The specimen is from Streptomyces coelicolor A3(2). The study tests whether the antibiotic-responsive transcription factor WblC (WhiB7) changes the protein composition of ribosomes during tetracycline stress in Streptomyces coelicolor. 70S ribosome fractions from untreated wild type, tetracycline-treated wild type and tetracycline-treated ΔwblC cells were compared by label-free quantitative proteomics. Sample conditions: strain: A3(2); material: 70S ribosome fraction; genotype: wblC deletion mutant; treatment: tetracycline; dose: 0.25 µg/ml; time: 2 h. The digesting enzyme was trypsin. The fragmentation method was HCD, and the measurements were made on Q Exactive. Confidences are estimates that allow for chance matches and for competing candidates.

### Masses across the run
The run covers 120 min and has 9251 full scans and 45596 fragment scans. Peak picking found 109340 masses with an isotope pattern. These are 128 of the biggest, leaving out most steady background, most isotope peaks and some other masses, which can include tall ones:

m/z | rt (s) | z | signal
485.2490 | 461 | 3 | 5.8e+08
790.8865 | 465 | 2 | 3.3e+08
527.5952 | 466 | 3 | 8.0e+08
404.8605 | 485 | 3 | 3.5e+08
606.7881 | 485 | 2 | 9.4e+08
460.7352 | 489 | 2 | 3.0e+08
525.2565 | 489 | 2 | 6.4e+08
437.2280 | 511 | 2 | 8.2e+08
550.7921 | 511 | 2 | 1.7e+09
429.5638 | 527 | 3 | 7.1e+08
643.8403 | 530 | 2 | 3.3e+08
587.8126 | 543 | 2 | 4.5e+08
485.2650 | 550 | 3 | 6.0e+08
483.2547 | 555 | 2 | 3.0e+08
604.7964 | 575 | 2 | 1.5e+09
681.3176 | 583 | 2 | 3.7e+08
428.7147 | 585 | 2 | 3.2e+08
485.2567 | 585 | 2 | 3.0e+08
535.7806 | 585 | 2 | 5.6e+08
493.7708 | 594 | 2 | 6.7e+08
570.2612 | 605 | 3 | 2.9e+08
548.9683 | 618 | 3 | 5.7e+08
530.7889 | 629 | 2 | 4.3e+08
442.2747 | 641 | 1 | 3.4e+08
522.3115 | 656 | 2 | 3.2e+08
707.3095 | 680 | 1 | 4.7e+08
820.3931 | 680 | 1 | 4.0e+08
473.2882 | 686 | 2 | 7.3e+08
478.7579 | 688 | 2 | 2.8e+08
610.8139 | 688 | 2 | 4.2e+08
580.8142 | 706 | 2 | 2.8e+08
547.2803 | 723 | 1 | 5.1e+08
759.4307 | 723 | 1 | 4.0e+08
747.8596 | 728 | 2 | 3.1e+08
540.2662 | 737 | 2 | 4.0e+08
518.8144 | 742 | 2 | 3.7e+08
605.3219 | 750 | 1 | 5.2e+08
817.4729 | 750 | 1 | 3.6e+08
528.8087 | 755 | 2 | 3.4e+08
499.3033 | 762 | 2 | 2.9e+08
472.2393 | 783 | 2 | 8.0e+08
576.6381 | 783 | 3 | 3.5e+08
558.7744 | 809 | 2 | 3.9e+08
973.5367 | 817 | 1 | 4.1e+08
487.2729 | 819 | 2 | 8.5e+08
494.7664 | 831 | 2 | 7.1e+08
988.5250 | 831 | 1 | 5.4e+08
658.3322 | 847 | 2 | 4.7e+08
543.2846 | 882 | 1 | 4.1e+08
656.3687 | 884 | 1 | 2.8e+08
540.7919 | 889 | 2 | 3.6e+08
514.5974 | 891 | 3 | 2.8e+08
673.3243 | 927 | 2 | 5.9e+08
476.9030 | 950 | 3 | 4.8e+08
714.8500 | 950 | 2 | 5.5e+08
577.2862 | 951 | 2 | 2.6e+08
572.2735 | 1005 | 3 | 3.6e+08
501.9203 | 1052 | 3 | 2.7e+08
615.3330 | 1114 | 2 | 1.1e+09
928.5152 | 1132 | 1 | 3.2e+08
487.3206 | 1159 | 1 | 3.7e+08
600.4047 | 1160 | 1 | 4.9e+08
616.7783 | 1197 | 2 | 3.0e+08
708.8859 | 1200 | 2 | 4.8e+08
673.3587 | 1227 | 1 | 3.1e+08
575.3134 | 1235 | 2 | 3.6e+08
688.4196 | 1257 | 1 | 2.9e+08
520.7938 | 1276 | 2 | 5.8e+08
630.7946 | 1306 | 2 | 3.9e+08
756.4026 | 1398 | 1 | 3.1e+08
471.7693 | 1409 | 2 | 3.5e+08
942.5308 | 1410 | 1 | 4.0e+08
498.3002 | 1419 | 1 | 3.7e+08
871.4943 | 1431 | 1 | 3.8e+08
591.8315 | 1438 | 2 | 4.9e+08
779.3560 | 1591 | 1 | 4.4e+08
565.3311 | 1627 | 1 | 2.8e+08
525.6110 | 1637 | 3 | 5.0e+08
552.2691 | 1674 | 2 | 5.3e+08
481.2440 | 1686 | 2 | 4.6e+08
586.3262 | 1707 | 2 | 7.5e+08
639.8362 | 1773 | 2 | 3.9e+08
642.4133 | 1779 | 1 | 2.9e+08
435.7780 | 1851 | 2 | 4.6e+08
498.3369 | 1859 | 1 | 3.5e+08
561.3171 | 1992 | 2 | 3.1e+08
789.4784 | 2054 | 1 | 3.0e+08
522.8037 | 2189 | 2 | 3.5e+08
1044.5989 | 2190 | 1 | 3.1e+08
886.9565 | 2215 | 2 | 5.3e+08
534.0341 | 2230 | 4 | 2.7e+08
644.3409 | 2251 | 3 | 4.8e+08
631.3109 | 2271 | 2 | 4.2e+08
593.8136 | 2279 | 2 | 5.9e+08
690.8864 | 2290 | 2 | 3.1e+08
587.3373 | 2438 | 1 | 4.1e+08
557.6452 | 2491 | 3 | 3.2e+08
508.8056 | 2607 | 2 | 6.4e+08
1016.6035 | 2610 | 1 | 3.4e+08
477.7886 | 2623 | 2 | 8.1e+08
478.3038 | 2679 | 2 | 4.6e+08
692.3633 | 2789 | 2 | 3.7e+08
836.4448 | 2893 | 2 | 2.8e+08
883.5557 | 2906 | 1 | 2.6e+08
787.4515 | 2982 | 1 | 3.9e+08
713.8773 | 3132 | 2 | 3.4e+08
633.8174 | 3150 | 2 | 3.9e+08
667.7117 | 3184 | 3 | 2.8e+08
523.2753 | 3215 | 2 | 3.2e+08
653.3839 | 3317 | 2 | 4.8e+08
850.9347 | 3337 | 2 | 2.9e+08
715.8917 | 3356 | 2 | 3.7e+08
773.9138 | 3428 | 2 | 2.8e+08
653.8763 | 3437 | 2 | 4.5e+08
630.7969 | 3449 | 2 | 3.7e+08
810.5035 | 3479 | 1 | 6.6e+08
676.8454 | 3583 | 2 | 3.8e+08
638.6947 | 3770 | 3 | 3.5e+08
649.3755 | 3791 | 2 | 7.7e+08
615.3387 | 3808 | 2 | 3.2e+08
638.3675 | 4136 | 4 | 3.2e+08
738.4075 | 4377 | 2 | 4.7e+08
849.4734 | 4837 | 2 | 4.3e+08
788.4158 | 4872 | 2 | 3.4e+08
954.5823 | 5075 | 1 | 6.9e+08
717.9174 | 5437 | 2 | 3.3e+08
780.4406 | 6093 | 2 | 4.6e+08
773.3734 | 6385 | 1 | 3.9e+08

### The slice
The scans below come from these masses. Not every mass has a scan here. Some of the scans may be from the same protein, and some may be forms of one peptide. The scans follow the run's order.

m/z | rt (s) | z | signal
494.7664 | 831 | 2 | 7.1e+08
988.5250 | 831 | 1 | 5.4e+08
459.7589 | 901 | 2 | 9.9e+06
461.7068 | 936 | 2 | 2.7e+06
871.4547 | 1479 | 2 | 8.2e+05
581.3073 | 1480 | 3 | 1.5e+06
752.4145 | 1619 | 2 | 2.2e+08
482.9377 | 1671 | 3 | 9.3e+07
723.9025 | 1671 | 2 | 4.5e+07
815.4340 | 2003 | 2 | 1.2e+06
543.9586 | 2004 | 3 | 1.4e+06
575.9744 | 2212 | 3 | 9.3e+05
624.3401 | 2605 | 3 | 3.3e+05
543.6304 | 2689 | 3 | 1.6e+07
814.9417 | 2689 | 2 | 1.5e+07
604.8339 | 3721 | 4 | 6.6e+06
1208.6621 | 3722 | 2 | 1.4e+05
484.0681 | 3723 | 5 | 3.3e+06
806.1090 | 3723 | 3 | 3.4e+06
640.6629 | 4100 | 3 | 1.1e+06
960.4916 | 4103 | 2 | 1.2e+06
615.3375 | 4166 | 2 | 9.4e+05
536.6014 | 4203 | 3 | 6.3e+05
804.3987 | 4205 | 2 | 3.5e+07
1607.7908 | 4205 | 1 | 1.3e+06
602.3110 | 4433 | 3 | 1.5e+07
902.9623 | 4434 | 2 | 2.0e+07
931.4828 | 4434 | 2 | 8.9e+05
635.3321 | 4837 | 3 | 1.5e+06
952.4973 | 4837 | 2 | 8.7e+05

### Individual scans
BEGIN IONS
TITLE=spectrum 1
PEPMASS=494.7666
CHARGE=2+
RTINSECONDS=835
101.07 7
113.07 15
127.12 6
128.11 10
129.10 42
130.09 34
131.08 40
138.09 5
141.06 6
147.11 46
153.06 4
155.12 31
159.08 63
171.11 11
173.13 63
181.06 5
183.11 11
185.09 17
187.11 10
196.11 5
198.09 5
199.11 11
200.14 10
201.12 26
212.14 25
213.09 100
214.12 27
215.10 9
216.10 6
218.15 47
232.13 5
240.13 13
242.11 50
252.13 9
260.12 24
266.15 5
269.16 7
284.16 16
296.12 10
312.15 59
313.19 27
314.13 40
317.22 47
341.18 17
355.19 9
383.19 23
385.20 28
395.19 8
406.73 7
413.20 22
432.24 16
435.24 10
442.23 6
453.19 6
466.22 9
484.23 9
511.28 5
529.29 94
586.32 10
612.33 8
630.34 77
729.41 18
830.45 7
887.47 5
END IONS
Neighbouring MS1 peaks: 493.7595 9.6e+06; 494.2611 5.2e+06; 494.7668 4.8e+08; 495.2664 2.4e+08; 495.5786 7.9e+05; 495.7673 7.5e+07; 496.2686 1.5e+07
Potential peptides:
  TGTVTPDVAK (prob. 99%)
Source protein: Large ribosomal subunit protein uL1 (rplA, P48950)
Peak assignments: 129.10 [y1-H2O]; 130.09 [y1-NH3]; 131.08 [a2]; 141.06 [b2-H2O]; 147.11 [y1]; 159.08 [b2]; 171.11 [internal-VA]; 185.09 [internal-PD-CO]; 187.11 [internal-DV-CO]; 199.11 [internal-TP]; 200.14 [y2-H2O]; 201.12 [y2-NH3]; 213.09 [internal-PD]; 215.10 [internal-DV]; 218.15 [y2]; 232.13 [a3]; 242.11 [b3-H2O]; 260.12 [b3]; 296.12 [internal-TPD-H2O]; 312.15 [internal-PDV]; 314.13 [internal-TPD]; 317.22 [y3]; 341.18 [b4-H2O]; 383.19 [internal-PDVA]; 406.73 [y8-H2O(2+)]; 413.20 [internal-VTPD]; 432.24 [y4]; 435.24 [y9-H2O(2+)]; 442.23 [b5-H2O]; 511.28 [y5-H2O]; 529.29 [y5]; 612.33 [y6-H2O]; 630.34 [y6]; 729.41 [y7]; 830.45 [y8]; 887.47 [y9]

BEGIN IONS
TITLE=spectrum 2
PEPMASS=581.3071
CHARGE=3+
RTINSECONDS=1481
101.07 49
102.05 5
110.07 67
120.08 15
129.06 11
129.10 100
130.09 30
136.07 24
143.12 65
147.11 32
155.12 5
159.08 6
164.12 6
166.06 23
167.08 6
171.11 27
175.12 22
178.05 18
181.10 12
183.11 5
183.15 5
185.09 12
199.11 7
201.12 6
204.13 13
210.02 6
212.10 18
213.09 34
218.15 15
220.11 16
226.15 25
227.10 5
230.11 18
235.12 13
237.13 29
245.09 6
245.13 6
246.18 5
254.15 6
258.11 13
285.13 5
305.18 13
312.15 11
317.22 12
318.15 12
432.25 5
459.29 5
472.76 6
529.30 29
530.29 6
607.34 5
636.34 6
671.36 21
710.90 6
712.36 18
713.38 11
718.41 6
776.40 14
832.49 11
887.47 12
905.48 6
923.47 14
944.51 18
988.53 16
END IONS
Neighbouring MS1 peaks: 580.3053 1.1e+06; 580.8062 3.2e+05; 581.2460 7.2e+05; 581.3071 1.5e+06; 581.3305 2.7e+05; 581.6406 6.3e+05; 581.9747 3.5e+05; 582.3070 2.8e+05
Against scan 1, the neutral mass is about 753.38 Da heavier. Shared peaks include scan 1's y1, y2, y3, y4, y5 and y9.
Potential peptides:
  GLM(+15.99)PNPKTGTVTPDVAK (prob. 99%)
Source protein: Large ribosomal subunit protein uL1 (rplA, P48950)
Peak assignments: 129.10 [y1-H2O]; 130.09 [y1-NH3]; 143.12 [a2]; 147.11 [y1]; 171.11 [b2]; 201.12 [y2-NH3]; 218.15 [y2]; 254.15 [b3-CH4SO]; 312.15 [internal-PDV]; 317.22 [y3]; 318.15 [b3]; 432.25 [y4]; 529.30 [y5]; 607.34 [y12(2+)]; 887.47 [y9]; 988.53 [y10]

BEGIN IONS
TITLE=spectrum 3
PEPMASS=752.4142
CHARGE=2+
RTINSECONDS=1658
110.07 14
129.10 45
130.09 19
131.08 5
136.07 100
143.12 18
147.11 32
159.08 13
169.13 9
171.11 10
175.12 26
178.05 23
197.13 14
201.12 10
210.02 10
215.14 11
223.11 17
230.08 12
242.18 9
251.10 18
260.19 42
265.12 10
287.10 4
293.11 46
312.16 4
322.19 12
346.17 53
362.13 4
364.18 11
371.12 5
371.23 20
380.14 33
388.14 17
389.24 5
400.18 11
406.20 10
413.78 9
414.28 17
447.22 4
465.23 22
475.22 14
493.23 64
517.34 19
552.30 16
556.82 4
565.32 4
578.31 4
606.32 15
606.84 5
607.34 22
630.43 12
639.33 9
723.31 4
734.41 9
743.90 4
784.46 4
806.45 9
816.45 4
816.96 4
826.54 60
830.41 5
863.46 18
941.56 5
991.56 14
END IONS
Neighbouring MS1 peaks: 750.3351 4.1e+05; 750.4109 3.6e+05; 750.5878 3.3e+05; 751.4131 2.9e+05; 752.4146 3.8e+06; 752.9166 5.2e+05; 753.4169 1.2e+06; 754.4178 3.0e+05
Potential peptides:
  AVNDIKGGK(+57.02)IEFR (prob. 30%)
  AVNDIKGGKIE(+57.02)FR (prob. 5%)
Source protein: Large ribosomal subunit protein uL1 (rplA, P48950), if the peptide is right
Peak assignments for the first candidate: 143.12 [a2]; 171.11 [b2]; 175.12 [y1]; 322.19 [y2]; 400.18 [b4]; 743.90 [prec-NH3(2+)]; 806.45 [y6]; 863.46 [y7]; 991.56 [y8]

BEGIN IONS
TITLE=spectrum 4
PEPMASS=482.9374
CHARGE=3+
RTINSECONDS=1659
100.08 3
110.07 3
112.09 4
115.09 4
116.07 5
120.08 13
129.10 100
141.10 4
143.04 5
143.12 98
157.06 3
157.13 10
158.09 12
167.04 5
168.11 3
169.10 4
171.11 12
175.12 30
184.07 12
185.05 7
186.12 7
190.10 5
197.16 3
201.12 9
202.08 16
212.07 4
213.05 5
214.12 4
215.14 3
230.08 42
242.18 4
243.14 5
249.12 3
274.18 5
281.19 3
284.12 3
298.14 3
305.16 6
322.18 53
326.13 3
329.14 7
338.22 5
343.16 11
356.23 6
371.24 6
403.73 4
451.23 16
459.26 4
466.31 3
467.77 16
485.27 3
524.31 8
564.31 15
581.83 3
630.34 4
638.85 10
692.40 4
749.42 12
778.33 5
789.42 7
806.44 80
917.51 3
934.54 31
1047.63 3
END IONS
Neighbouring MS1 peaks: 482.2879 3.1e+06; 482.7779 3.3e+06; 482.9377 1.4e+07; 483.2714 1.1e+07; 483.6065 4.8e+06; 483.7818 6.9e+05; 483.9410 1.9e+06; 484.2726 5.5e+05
Potential peptides:
  AVNDIKGGKIEFR (prob. 99%)
Source protein: Large ribosomal subunit protein uL1 (rplA, P48950)
Peak assignments: 112.09 [imm(R-NH3)]; 120.08 [imm(F)]; 143.12 [a2]; 158.09 [y1-NH3]; 171.11 [b2]; 175.12 [y1]; 186.12 [internal-KG]; 202.08 [internal-ND-CO]; 214.12 [internal-VN]; 230.08 [internal-ND]; 242.18 [internal-IK]; 243.14 [internal-KGG]; 305.16 [y2-NH3]; 322.18 [y2]; 329.14 [internal-VND]; 343.16 [internal-NDI]; 356.23 [internal-IKGG]; 371.24 [internal-KGGK]; 403.73 [y7(2+)]; 451.23 [y3]; 459.26 [y8-NH3(2+)]; 467.77 [y8(2+)]; 524.31 [y9(2+)]; 564.31 [y4]; 581.83 [y10(2+)]; 630.34 [y11-NH3(2+)]; 638.85 [y11(2+)]; 692.40 [y5]; 749.42 [y6]; 789.42 [y7-NH3]; 806.44 [y7]; 917.51 [y8-NH3]; 934.54 [y8]; 1047.63 [y9]

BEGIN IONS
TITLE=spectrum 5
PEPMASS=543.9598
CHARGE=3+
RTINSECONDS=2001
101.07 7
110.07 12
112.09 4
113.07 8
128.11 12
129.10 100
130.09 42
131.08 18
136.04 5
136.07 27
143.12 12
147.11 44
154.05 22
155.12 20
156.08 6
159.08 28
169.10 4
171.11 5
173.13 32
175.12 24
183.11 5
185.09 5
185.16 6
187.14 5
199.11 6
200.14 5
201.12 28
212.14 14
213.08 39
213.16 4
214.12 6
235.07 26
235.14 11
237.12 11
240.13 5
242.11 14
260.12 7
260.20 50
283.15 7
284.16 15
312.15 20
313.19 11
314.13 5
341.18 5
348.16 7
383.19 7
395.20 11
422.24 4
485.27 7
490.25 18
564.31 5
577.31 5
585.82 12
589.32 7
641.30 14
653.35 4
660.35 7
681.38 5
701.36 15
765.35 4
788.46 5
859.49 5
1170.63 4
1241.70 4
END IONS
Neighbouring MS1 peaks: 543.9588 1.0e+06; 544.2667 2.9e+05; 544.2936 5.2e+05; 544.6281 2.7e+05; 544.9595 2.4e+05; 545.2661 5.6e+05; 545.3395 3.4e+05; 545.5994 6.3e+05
Against scan 1, the neutral mass is about 641.34 Da heavier. The peaks in common include scan 1's b2, b3 and y1. Shifted by that mass: scan 1's y2 to 859.49 (y8 here), y5 to 1170.63 (y11 here).
Potential peptides:
  TGTVTPDVAKAVN(+0.98)DIK (prob. 95%)
Source protein: Large ribosomal subunit protein uL1 (rplA, P48950)
Peak assignments: 129.10 [y1-H2O]; 130.09 [y1-NH3]; 131.08 [a2]; 147.11 [y1]; 159.08 [b2]; 242.11 [b3-H2O]; 260.12 [b3]; 260.20 [y2]; 312.15 [internal-PDV]; 314.13 [internal-TPD]; 341.18 [b4-H2O]; 383.19 [internal-PDVA]; 490.25 [y4]; 577.31 [y11-NH3(2+)]; 585.82 [y11(2+)]; 589.32 [y5]; 660.35 [y6]; 788.46 [y7]; 859.49 [y8]; 1170.63 [y11]

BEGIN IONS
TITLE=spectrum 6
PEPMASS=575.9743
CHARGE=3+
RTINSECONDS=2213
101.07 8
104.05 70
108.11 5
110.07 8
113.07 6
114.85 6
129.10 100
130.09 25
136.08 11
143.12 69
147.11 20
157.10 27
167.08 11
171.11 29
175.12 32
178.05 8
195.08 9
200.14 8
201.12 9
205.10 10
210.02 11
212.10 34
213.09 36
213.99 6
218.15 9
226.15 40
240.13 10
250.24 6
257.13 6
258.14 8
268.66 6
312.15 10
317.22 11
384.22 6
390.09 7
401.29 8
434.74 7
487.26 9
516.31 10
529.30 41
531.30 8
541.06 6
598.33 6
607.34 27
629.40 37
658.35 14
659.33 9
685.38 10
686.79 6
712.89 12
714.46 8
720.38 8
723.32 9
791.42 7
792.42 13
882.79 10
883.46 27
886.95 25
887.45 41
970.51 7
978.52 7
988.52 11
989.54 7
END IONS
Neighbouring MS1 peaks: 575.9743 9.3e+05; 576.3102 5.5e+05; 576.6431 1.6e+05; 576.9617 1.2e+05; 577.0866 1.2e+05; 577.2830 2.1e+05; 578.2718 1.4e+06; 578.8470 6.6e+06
Compared with scan 2, the neutral mass is about 16.00 Da lighter. The peaks in common include scan 2's b2, y1, y2, y3, y5, y10 and y12(2+).
Potential peptides:
  GLMPNPKTGTVTPDVAK (prob. 99%)
Source protein: Large ribosomal subunit protein uL1 (rplA, P48950)
Peak assignments: 104.05 [imm(M)]; 129.10 [y1-H2O]; 130.09 [y1-NH3]; 143.12 [a2]; 147.11 [y1]; 171.11 [b2]; 200.14 [y2-H2O]; 201.12 [y2-NH3]; 218.15 [y2]; 240.13 [internal-GTV-H2O]; 258.14 [internal-GTV]; 312.15 [internal-PDV]; 317.22 [y3]; 384.22 [internal-PKTG]; 529.30 [y5]; 598.33 [y12-H2O(2+)]; 607.34 [y12(2+)]; 712.89 [y14(2+)]; 720.38 [b7-H2O]; 988.52 [y10]

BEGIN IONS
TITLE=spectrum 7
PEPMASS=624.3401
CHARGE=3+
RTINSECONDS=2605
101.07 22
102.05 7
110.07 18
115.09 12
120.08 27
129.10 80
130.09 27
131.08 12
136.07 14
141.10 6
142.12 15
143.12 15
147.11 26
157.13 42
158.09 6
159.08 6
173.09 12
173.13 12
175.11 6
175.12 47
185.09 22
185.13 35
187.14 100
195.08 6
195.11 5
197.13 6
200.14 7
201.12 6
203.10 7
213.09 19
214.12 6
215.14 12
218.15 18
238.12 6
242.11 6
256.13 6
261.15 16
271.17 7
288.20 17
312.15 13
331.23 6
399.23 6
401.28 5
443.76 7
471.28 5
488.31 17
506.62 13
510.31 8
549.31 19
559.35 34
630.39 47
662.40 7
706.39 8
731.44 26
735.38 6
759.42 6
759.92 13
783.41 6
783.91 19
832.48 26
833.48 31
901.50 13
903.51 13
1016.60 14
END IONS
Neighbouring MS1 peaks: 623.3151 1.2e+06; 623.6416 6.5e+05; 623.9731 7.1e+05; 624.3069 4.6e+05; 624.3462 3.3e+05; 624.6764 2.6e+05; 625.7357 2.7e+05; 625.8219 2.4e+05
Relative to scan 5, this peptide measures about 241.14 Da heavier. Recurring here: scan 5's b2 and y1. Shifted by that mass, divided by the ion's charge: scan 5's y6 to 901.50 (y9 here), y11(2+) to 706.39 (y14(2+) here).
Potential peptides:
  TGTVTPDVAKAVNDIKGGK (prob. 90%)
Source protein: Large ribosomal subunit protein uL1 (rplA, P48950)
Peak assignments: 129.10 [y1-H2O]; 130.09 [y1-NH3]; 131.08 [y3(2+)]; 147.11 [y1]; 159.08 [b2]; 242.11 [b3-H2O]; 261.15 [y3]; 706.39 [y14(2+)]; 901.50 [y9]

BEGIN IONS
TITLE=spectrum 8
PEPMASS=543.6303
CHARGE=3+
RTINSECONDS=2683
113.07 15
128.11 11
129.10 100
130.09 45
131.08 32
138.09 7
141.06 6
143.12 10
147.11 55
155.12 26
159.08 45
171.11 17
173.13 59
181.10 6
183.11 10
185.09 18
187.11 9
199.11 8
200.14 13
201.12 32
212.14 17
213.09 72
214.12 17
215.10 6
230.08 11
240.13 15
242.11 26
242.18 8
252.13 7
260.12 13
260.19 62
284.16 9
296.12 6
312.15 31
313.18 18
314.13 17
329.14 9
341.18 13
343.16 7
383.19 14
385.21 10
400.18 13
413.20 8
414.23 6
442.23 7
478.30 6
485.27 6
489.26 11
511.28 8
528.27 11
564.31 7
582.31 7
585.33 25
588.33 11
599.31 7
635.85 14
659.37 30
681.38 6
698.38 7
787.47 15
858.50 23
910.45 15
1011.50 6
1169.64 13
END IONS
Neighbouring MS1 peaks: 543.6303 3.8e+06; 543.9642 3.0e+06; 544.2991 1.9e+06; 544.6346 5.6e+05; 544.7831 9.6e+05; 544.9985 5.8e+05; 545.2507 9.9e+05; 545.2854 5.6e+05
Against scan 5, this peptide measures about 0.99 Da lighter. The peaks in common include that scan's b2, b3, y1 and y2. Shifted by that mass: scan 5's y4 to 489.26, y5 to 588.33, y6 to 659.37, y7 to 787.47, y8 to 858.50.
Potential peptides:
  TGTVTPDVAKAVNDIK (prob. 99%)
Source protein: Large ribosomal subunit protein uL1 (rplA, P48950)
Peak assignments: 129.10 [y1-H2O]; 130.09 [y1-NH3]; 131.08 [a2]; 141.06 [b2-H2O]; 147.11 [y1]; 159.08 [b2]; 242.11 [b3-H2O]; 242.18 [y2-H2O]; 260.12 [b3]; 260.19 [y2]; 296.12 [internal-TPD-H2O]; 312.15 [internal-PDV]; 314.13 [internal-TPD]; 329.14 [internal-VND]; 341.18 [b4-H2O]; 343.16 [internal-NDI]; 383.19 [internal-PDVA]; 400.18 [internal-AVND]; 413.20 [internal-VTPD]; 414.23 [internal-DVAK]; 442.23 [b5-H2O]; 489.26 [y4]; 585.33 [y11(2+)]; 588.33 [y5]; 635.85 [y12(2+)]; 659.37 [y6]; 787.47 [y7]; 858.50 [y8]; 1169.64 [y11]

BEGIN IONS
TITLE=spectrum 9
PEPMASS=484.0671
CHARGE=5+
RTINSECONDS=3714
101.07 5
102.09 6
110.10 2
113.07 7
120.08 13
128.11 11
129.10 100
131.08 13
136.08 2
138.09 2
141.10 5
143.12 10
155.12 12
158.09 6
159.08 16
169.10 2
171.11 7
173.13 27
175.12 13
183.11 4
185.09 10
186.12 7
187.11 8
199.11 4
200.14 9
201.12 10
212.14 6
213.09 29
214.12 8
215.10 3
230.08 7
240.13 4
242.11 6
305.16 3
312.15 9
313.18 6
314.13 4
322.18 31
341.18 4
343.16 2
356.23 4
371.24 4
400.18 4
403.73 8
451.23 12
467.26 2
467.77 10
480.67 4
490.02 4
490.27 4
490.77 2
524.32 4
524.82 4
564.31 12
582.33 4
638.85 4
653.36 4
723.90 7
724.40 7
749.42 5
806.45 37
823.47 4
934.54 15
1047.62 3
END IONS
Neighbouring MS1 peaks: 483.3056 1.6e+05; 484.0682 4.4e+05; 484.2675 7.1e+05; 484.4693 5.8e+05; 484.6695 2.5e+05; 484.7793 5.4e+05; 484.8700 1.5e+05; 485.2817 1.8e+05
Against scan 7, this peptide measures about 545.30 Da heavier. The peaks in common include scan 7's b2. Moved by the same mass, divided by the ion's charge: that scan's y3 to 806.45 (y7 here), y3(2+) to 403.73 (y7(2+) here).
Potential peptides:
  TGTVTPDVAKAVNDIKGGKIEFR (prob. 99%)
Source protein: Large ribosomal subunit protein uL1 (rplA, P48950)
Peak assignments: 120.08 [imm(F)]; 131.08 [a2]; 158.09 [y1-NH3]; 159.08 [b2]; 175.12 [y1]; 242.11 [b3-H2O]; 305.16 [y2-NH3]; 312.15 [internal-PDV]; 314.13 [internal-TPD]; 322.18 [y2]; 341.18 [b4-H2O]; 343.16 [internal-NDI]; 356.23 [internal-IKGG]; 371.24 [internal-KGGK]; 400.18 [internal-AVND]; 403.73 [y7(2+)]; 451.23 [y3]; 467.77 [y8(2+)]; 480.67 [prec-NH3(5+)]; 524.32 [y9(2+)]; 524.82 [y9(2+)+i]; 564.31 [y4]; 582.33 [y16(3+)]; 638.85 [y11(2+)]; 723.90 [y13(2+)]; 724.40 [y13(2+)+i]; 749.42 [y6]; 806.45 [y7]; 823.47 [y15(2+)]; 934.54 [y8]; 1047.62 [y9]

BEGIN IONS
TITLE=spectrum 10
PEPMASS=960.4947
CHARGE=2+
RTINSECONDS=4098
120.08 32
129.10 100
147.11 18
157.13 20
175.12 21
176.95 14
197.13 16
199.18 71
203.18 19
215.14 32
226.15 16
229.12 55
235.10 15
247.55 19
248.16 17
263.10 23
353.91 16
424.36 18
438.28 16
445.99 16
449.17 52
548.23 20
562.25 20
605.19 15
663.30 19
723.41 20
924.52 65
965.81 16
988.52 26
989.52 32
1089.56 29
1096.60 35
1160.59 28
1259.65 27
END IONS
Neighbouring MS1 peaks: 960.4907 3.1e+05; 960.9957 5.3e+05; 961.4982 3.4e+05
Potential peptides:
  LDFDAVVATPDLM(+15.99)GKVGR (prob. 90%)
Source protein: Large ribosomal subunit protein uL1 (rplA, P48950)
Peak assignments: 120.08 [imm(F)]; 175.12 [y1]; 229.12 [b2]; 449.17 [internal-DFDA]; 562.25 [b5]; 924.52 [y9-CH4SO]; 988.52 [y9]; 989.52 [y9+i]; 1089.56 [y10]; 1096.60 [y11-CH4SO]; 1160.59 [y11]; 1259.65 [y12]

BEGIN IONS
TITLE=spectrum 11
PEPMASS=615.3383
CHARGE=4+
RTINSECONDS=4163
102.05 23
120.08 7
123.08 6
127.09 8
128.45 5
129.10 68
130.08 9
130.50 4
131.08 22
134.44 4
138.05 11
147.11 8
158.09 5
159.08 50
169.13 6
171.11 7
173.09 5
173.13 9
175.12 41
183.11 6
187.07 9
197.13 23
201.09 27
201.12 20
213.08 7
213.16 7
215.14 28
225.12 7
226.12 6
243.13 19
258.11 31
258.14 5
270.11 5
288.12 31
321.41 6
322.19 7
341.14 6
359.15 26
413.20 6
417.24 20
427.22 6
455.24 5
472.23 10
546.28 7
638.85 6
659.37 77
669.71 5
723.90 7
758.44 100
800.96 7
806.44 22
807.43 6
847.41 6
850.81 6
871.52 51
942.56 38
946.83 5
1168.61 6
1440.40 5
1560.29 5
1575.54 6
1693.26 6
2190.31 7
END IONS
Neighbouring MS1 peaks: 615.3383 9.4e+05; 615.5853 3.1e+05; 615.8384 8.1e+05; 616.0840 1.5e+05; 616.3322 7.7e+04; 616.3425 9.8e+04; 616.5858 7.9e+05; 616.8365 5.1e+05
Against scan 9, this peptide measures about 42.02 Da heavier. Recurring here: that scan's b2, y1, y2, y7, y11(2+) and y13(2+).
Potential peptides:
  TGTVTPDVAK(+42.01)AVNDIKGGKIEFR (prob. 65%)
  (+42.01)-TGTVTPDVAKAVNDIKGGKIEFR (prob. 15%)
Source protein: Large ribosomal subunit protein uL1 (rplA, P48950), if the peptide is right
Peak assignments for the first candidate: 102.05 [imm(E)]; 120.08 [imm(F)]; 131.08 [a2]; 158.09 [y1-NH3]; 159.08 [b2]; 175.12 [y1]; 226.12 [y3(2+)]; 322.19 [y2]; 638.85 [y11(2+)]; 723.90 [y13(2+)]; 806.44 [y7]
Likely interfering peptide: TGEALVIELER, 2+, precursor 615.34. Ions: 288.12 [b3]; 359.15 [b4]; 417.24 [y3]; 472.23 [b5]; 659.37 [y5]; 758.44 [y6]; 871.52 [y7]; 942.56 [y8]

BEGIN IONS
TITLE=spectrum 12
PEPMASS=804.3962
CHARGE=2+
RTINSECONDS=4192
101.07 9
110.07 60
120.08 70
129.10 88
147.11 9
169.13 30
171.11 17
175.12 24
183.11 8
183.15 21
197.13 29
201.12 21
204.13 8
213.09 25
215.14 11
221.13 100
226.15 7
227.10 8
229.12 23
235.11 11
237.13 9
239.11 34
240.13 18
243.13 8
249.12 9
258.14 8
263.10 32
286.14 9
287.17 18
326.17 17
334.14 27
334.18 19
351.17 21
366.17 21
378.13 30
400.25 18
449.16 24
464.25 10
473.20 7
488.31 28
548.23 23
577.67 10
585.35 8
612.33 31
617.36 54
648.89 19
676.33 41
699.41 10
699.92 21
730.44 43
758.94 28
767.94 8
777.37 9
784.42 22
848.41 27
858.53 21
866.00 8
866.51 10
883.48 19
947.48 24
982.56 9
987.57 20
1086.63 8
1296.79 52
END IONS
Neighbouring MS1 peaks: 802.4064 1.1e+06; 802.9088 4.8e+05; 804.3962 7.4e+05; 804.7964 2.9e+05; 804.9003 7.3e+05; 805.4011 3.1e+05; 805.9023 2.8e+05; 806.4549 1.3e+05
Against scan 10, the neutral mass is about 312.20 Da lighter. Shared peaks include that scan's b2. Shifted by that mass: that scan's y9 to 676.33 (y6 here), y10 to 777.37 (y7 here), y11 to 848.41 (y8 here).
Potential peptides:
  LDFDAVVATPDLM(+15.99)GK (prob. 99%)
Source protein: Large ribosomal subunit protein uL1 (rplA, P48950)
Peak assignments: 120.08 [imm(F)]; 129.10 [y1-H2O]; 147.11 [y1]; 201.12 [a2]; 204.13 [y2]; 229.12 [b2]; 286.14 [internal-DAV]; 287.17 [y3-CH4SO]; 326.17 [internal-PDL]; 334.14 [y3-NH3]; 351.17 [y3]; 378.13 [internal-DFD]; 400.25 [y4-CH4SO]; 449.16 [internal-DFDA]; 464.25 [y4]; 473.20 [b4-H2O]; 612.33 [y6-CH4SO]; 676.33 [y6]; 777.37 [y7]; 784.42 [y8-CH4SO]; 848.41 [y8]; 883.48 [y9-CH4SO]; 947.48 [y9]

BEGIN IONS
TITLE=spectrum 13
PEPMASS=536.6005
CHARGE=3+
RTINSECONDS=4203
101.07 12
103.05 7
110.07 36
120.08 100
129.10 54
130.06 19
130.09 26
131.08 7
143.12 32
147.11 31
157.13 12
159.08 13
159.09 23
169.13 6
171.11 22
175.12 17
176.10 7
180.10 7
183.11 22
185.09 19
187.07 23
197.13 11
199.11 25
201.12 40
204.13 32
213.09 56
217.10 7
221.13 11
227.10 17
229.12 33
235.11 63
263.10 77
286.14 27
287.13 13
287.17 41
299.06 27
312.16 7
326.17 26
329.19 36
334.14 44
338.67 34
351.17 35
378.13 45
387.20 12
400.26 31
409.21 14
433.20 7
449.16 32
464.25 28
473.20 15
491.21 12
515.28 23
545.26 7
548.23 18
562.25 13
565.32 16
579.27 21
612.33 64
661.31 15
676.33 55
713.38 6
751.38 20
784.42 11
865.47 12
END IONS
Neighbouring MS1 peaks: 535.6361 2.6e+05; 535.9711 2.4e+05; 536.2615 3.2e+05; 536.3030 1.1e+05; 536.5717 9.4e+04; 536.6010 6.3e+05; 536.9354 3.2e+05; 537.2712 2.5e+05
The same neutral mass as scan 12, at another charge and at about the same time. The peaks in common include scan 12's b2, y1, y2, y3, y4 and y6.
Potential peptides:
  LDFDAVVATPDLM(+15.99)GK (prob. 99%)
Source protein: Large ribosomal subunit protein uL1 (rplA, P48950)
Peak assignments: 120.08 [imm(F)]; 129.10 [y1-H2O]; 130.09 [y1-NH3]; 147.11 [y1]; 201.12 [a2]; 204.13 [y2]; 229.12 [b2]; 286.14 [internal-DAV]; 287.17 [y3-CH4SO]; 326.17 [internal-PDL]; 334.14 [y3-NH3]; 338.67 [y6(2+)]; 351.17 [y3]; 378.13 [internal-DFD]; 400.26 [y4-CH4SO]; 433.20 [internal-FDAV]; 449.16 [internal-DFDA]; 464.25 [y4]; 473.20 [b4-H2O]; 491.21 [b4]; 562.25 [b5]; 579.27 [y5]; 612.33 [y6-CH4SO]; 661.31 [b6]; 676.33 [y6]; 713.38 [y7-CH4SO]; 784.42 [y8-CH4SO]

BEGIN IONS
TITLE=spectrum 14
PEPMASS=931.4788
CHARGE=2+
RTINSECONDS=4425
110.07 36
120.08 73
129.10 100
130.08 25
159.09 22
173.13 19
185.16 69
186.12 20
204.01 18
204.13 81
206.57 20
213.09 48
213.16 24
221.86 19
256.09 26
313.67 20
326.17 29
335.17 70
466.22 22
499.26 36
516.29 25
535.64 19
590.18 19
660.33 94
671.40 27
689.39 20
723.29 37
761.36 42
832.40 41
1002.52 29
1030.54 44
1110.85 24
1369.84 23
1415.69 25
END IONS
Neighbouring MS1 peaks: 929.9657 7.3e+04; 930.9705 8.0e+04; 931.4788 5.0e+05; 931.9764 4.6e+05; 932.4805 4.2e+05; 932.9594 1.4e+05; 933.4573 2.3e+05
Potential peptides:
  (+57.02)-GRLDFDAVVATPDLMGK (prob. 35%)
Source protein: Large ribosomal subunit protein uL1 (rplA, P48950), if the peptide is right
Peak assignments: 120.08 [imm(F)]; 129.10 [y1-H2O]; 130.08 [y1-NH3]; 186.12 [y2-H2O]; 204.13 [y2]; 213.09 [internal-PD]; 326.17 [internal-PDL]; 335.17 [y3]; 466.22 [b8(2+)]; 499.26 [b4]; 660.33 [y6]; 761.36 [b6]; 832.40 [b7]; 1002.52 [a9]; 1030.54 [b9]

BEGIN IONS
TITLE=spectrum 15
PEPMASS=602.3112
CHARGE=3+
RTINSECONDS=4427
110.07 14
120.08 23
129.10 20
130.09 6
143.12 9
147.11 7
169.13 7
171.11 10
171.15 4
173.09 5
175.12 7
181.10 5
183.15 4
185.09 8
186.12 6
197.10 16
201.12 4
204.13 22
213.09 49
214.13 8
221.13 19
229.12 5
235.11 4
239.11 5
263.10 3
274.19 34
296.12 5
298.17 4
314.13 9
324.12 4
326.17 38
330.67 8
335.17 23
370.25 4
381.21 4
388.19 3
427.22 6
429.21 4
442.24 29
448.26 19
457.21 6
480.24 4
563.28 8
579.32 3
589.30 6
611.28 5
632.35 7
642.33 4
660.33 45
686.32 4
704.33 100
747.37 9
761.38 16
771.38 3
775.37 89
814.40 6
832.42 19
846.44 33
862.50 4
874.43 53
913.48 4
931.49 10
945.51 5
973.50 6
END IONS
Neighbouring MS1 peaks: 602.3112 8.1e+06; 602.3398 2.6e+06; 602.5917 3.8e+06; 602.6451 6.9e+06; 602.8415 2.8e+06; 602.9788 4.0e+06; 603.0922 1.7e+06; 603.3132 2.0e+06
Potential peptides:
  GRLDFDAVVATPDLMGK (prob. 99%)
Source protein: Large ribosomal subunit protein uL1 (rplA, P48950)
Peak assignments: 120.08 [imm(F)]; 129.10 [y1-H2O]; 130.09 [y1-NH3]; 143.12 [internal-AV-CO]; 147.11 [y1]; 171.11 [internal-AV]; 173.09 [internal-AT]; 185.09 [internal-PD-CO]; 186.12 [y2-H2O]; 197.10 [b2-NH3]; 201.12 [internal-LD-CO]; 204.13 [y2]; 213.09 [internal-PD]; 214.13 [b2]; 229.12 [internal-LD]; 235.11 [internal-DF-CO]; 263.10 [internal-DF]; 296.12 [internal-TPD-H2O]; 314.13 [internal-TPD]; 326.17 [internal-PDL]; 330.67 [y6(2+)]; 335.17 [y3]; 388.19 [b7(2+)]; 427.22 [internal-TPDL]; 429.21 [b8-NH3(2+)]; 442.24 [b4]; 448.26 [y4]; 457.21 [internal-PDLM]; 563.28 [y5]; 589.30 [b5]; 642.33 [y6-H2O]; 660.33 [y6]; 686.32 [b6-H2O]; 704.33 [b6]; 747.37 [a7]; 761.38 [y7]; 775.37 [b7]; 814.40 [y8-H2O]; 832.42 [y8]; 846.44 [a8]; 874.43 [b8]; 913.48 [y9-H2O]; 931.49 [y9]; 945.51 [a9]; 973.50 [b9]

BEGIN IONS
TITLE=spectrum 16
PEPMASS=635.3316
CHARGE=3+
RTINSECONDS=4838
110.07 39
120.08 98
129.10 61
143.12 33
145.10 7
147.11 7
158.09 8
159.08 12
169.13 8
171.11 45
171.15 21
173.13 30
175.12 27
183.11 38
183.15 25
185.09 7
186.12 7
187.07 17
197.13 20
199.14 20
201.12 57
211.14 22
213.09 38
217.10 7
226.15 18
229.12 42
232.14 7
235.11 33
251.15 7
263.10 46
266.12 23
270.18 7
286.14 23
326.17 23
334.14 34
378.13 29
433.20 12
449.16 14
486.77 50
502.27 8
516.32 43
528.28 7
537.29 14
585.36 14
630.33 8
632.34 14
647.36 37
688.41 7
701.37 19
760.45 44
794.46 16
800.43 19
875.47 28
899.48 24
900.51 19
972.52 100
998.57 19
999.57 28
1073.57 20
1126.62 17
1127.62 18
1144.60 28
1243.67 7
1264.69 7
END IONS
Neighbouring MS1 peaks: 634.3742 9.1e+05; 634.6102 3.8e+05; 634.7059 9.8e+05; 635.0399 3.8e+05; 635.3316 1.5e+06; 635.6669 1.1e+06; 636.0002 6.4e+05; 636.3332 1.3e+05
Compared with scan 10, this peptide measures about 16.00 Da lighter. Recurring here: scan 10's b2 and y1. Moved by the same mass: scan 10's y9 to 972.52, y10 to 1073.57, y11 to 1144.60, y12 to 1243.67.
Potential peptides:
  LDFDAVVATPDLMGKVGR (prob. 99%)
Source protein: Large ribosomal subunit protein uL1 (rplA, P48950)
Peak assignments: 120.08 [imm(F)]; 143.12 [internal-AV-CO]; 158.09 [y1-NH3]; 159.08 [internal-DA-CO]; 171.11 [internal-AV]; 171.15 [internal-VV-CO]; 175.12 [y1]; 185.09 [internal-PD-CO]; 186.12 [internal-GK]; 187.07 [internal-DA]; 199.14 [internal-VV]; 201.12 [a2]; 213.09 [internal-PD]; 229.12 [b2]; 232.14 [y2]; 235.11 [internal-DF-CO]; 263.10 [internal-DF]; 270.18 [internal-AVV]; 286.14 [internal-DAV]; 326.17 [internal-PDL]; 334.14 [internal-FDA]; 378.13 [internal-DFD]; 433.20 [internal-FDAV]; 449.16 [internal-DFDA]; 486.77 [y9(2+)]; 516.32 [y5]; 528.28 [y10-H2O(2+)]; 537.29 [y10(2+)]; 630.33 [y6-NH3]; 647.36 [y6]; 760.45 [y7]; 875.47 [y8]; 972.52 [y9]; 1073.57 [y10]; 1144.60 [y11]; 1243.67 [y12]
Likely interfering peptide: ISIPLIHQVVVAQNAAAR, 3+, precursor 634.04. Ions: 701.37 [y7]; 800.43 [y8]; 998.57 [y10]; 1126.62 [y11]

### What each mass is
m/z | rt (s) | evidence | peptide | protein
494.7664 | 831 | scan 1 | TGTVTPDVAK | rplA
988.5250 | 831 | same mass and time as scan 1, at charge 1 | TGTVTPDVAK | rplA
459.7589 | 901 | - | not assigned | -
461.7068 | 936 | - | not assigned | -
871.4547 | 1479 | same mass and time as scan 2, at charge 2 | GLM(+15.99)PNPKTGTVTPDVAK | rplA
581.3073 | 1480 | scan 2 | GLM(+15.99)PNPKTGTVTPDVAK | rplA
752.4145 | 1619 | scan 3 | AVNDIKGGK(+57.02)IEFR (only a guess) | rplA, if the peptide is right
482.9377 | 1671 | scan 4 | AVNDIKGGKIEFR | rplA
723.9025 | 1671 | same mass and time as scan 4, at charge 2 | AVNDIKGGKIEFR | rplA
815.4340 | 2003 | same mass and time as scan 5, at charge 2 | TGTVTPDVAKAVN(+0.98)DIK | rplA
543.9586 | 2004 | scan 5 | TGTVTPDVAKAVN(+0.98)DIK | rplA
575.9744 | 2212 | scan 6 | GLMPNPKTGTVTPDVAK | rplA
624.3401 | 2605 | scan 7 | TGTVTPDVAKAVNDIKGGK | rplA
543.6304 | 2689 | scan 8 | TGTVTPDVAKAVNDIK | rplA
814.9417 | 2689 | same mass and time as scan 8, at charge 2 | TGTVTPDVAKAVNDIK | rplA
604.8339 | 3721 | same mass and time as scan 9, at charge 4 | TGTVTPDVAKAVNDIKGGKIEFR | rplA
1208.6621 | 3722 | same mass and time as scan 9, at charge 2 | TGTVTPDVAKAVNDIKGGKIEFR | rplA
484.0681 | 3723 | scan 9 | TGTVTPDVAKAVNDIKGGKIEFR | rplA
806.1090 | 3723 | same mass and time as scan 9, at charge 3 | TGTVTPDVAKAVNDIKGGKIEFR | rplA
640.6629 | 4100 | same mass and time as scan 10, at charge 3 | LDFDAVVATPDLM(+15.99)GKVGR | rplA
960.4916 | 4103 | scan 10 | LDFDAVVATPDLM(+15.99)GKVGR | rplA
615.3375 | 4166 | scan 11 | TGTVTPDVAK(+42.01)AVNDIKGGKIEFR (uncertain) | rplA, if the peptide is right
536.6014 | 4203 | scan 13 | LDFDAVVATPDLM(+15.99)GK | rplA
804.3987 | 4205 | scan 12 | LDFDAVVATPDLM(+15.99)GK | rplA
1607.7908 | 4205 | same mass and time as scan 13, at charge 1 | LDFDAVVATPDLM(+15.99)GK | rplA
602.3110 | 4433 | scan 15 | GRLDFDAVVATPDLMGK | rplA
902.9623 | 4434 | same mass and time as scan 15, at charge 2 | GRLDFDAVVATPDLMGK | rplA
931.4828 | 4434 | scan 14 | (+57.02)-GRLDFDAVVATPDLMGK (only a guess) | rplA, if the peptide is right
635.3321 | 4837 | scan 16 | LDFDAVVATPDLMGKVGR | rplA
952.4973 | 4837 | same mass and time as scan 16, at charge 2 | LDFDAVVATPDLMGKVGR | rplA

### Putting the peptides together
- Scans 1, 2, 4, 5, 6, 7, 8, 9, 10, 12, 13, 15 and 16: 9 peptides of Large ribosomal subunit protein uL1 (rplA, P48950). These scans cover residues 107-126 and 135-164 of its 241 residues. Scans 3, 11 and 14 may belong here too.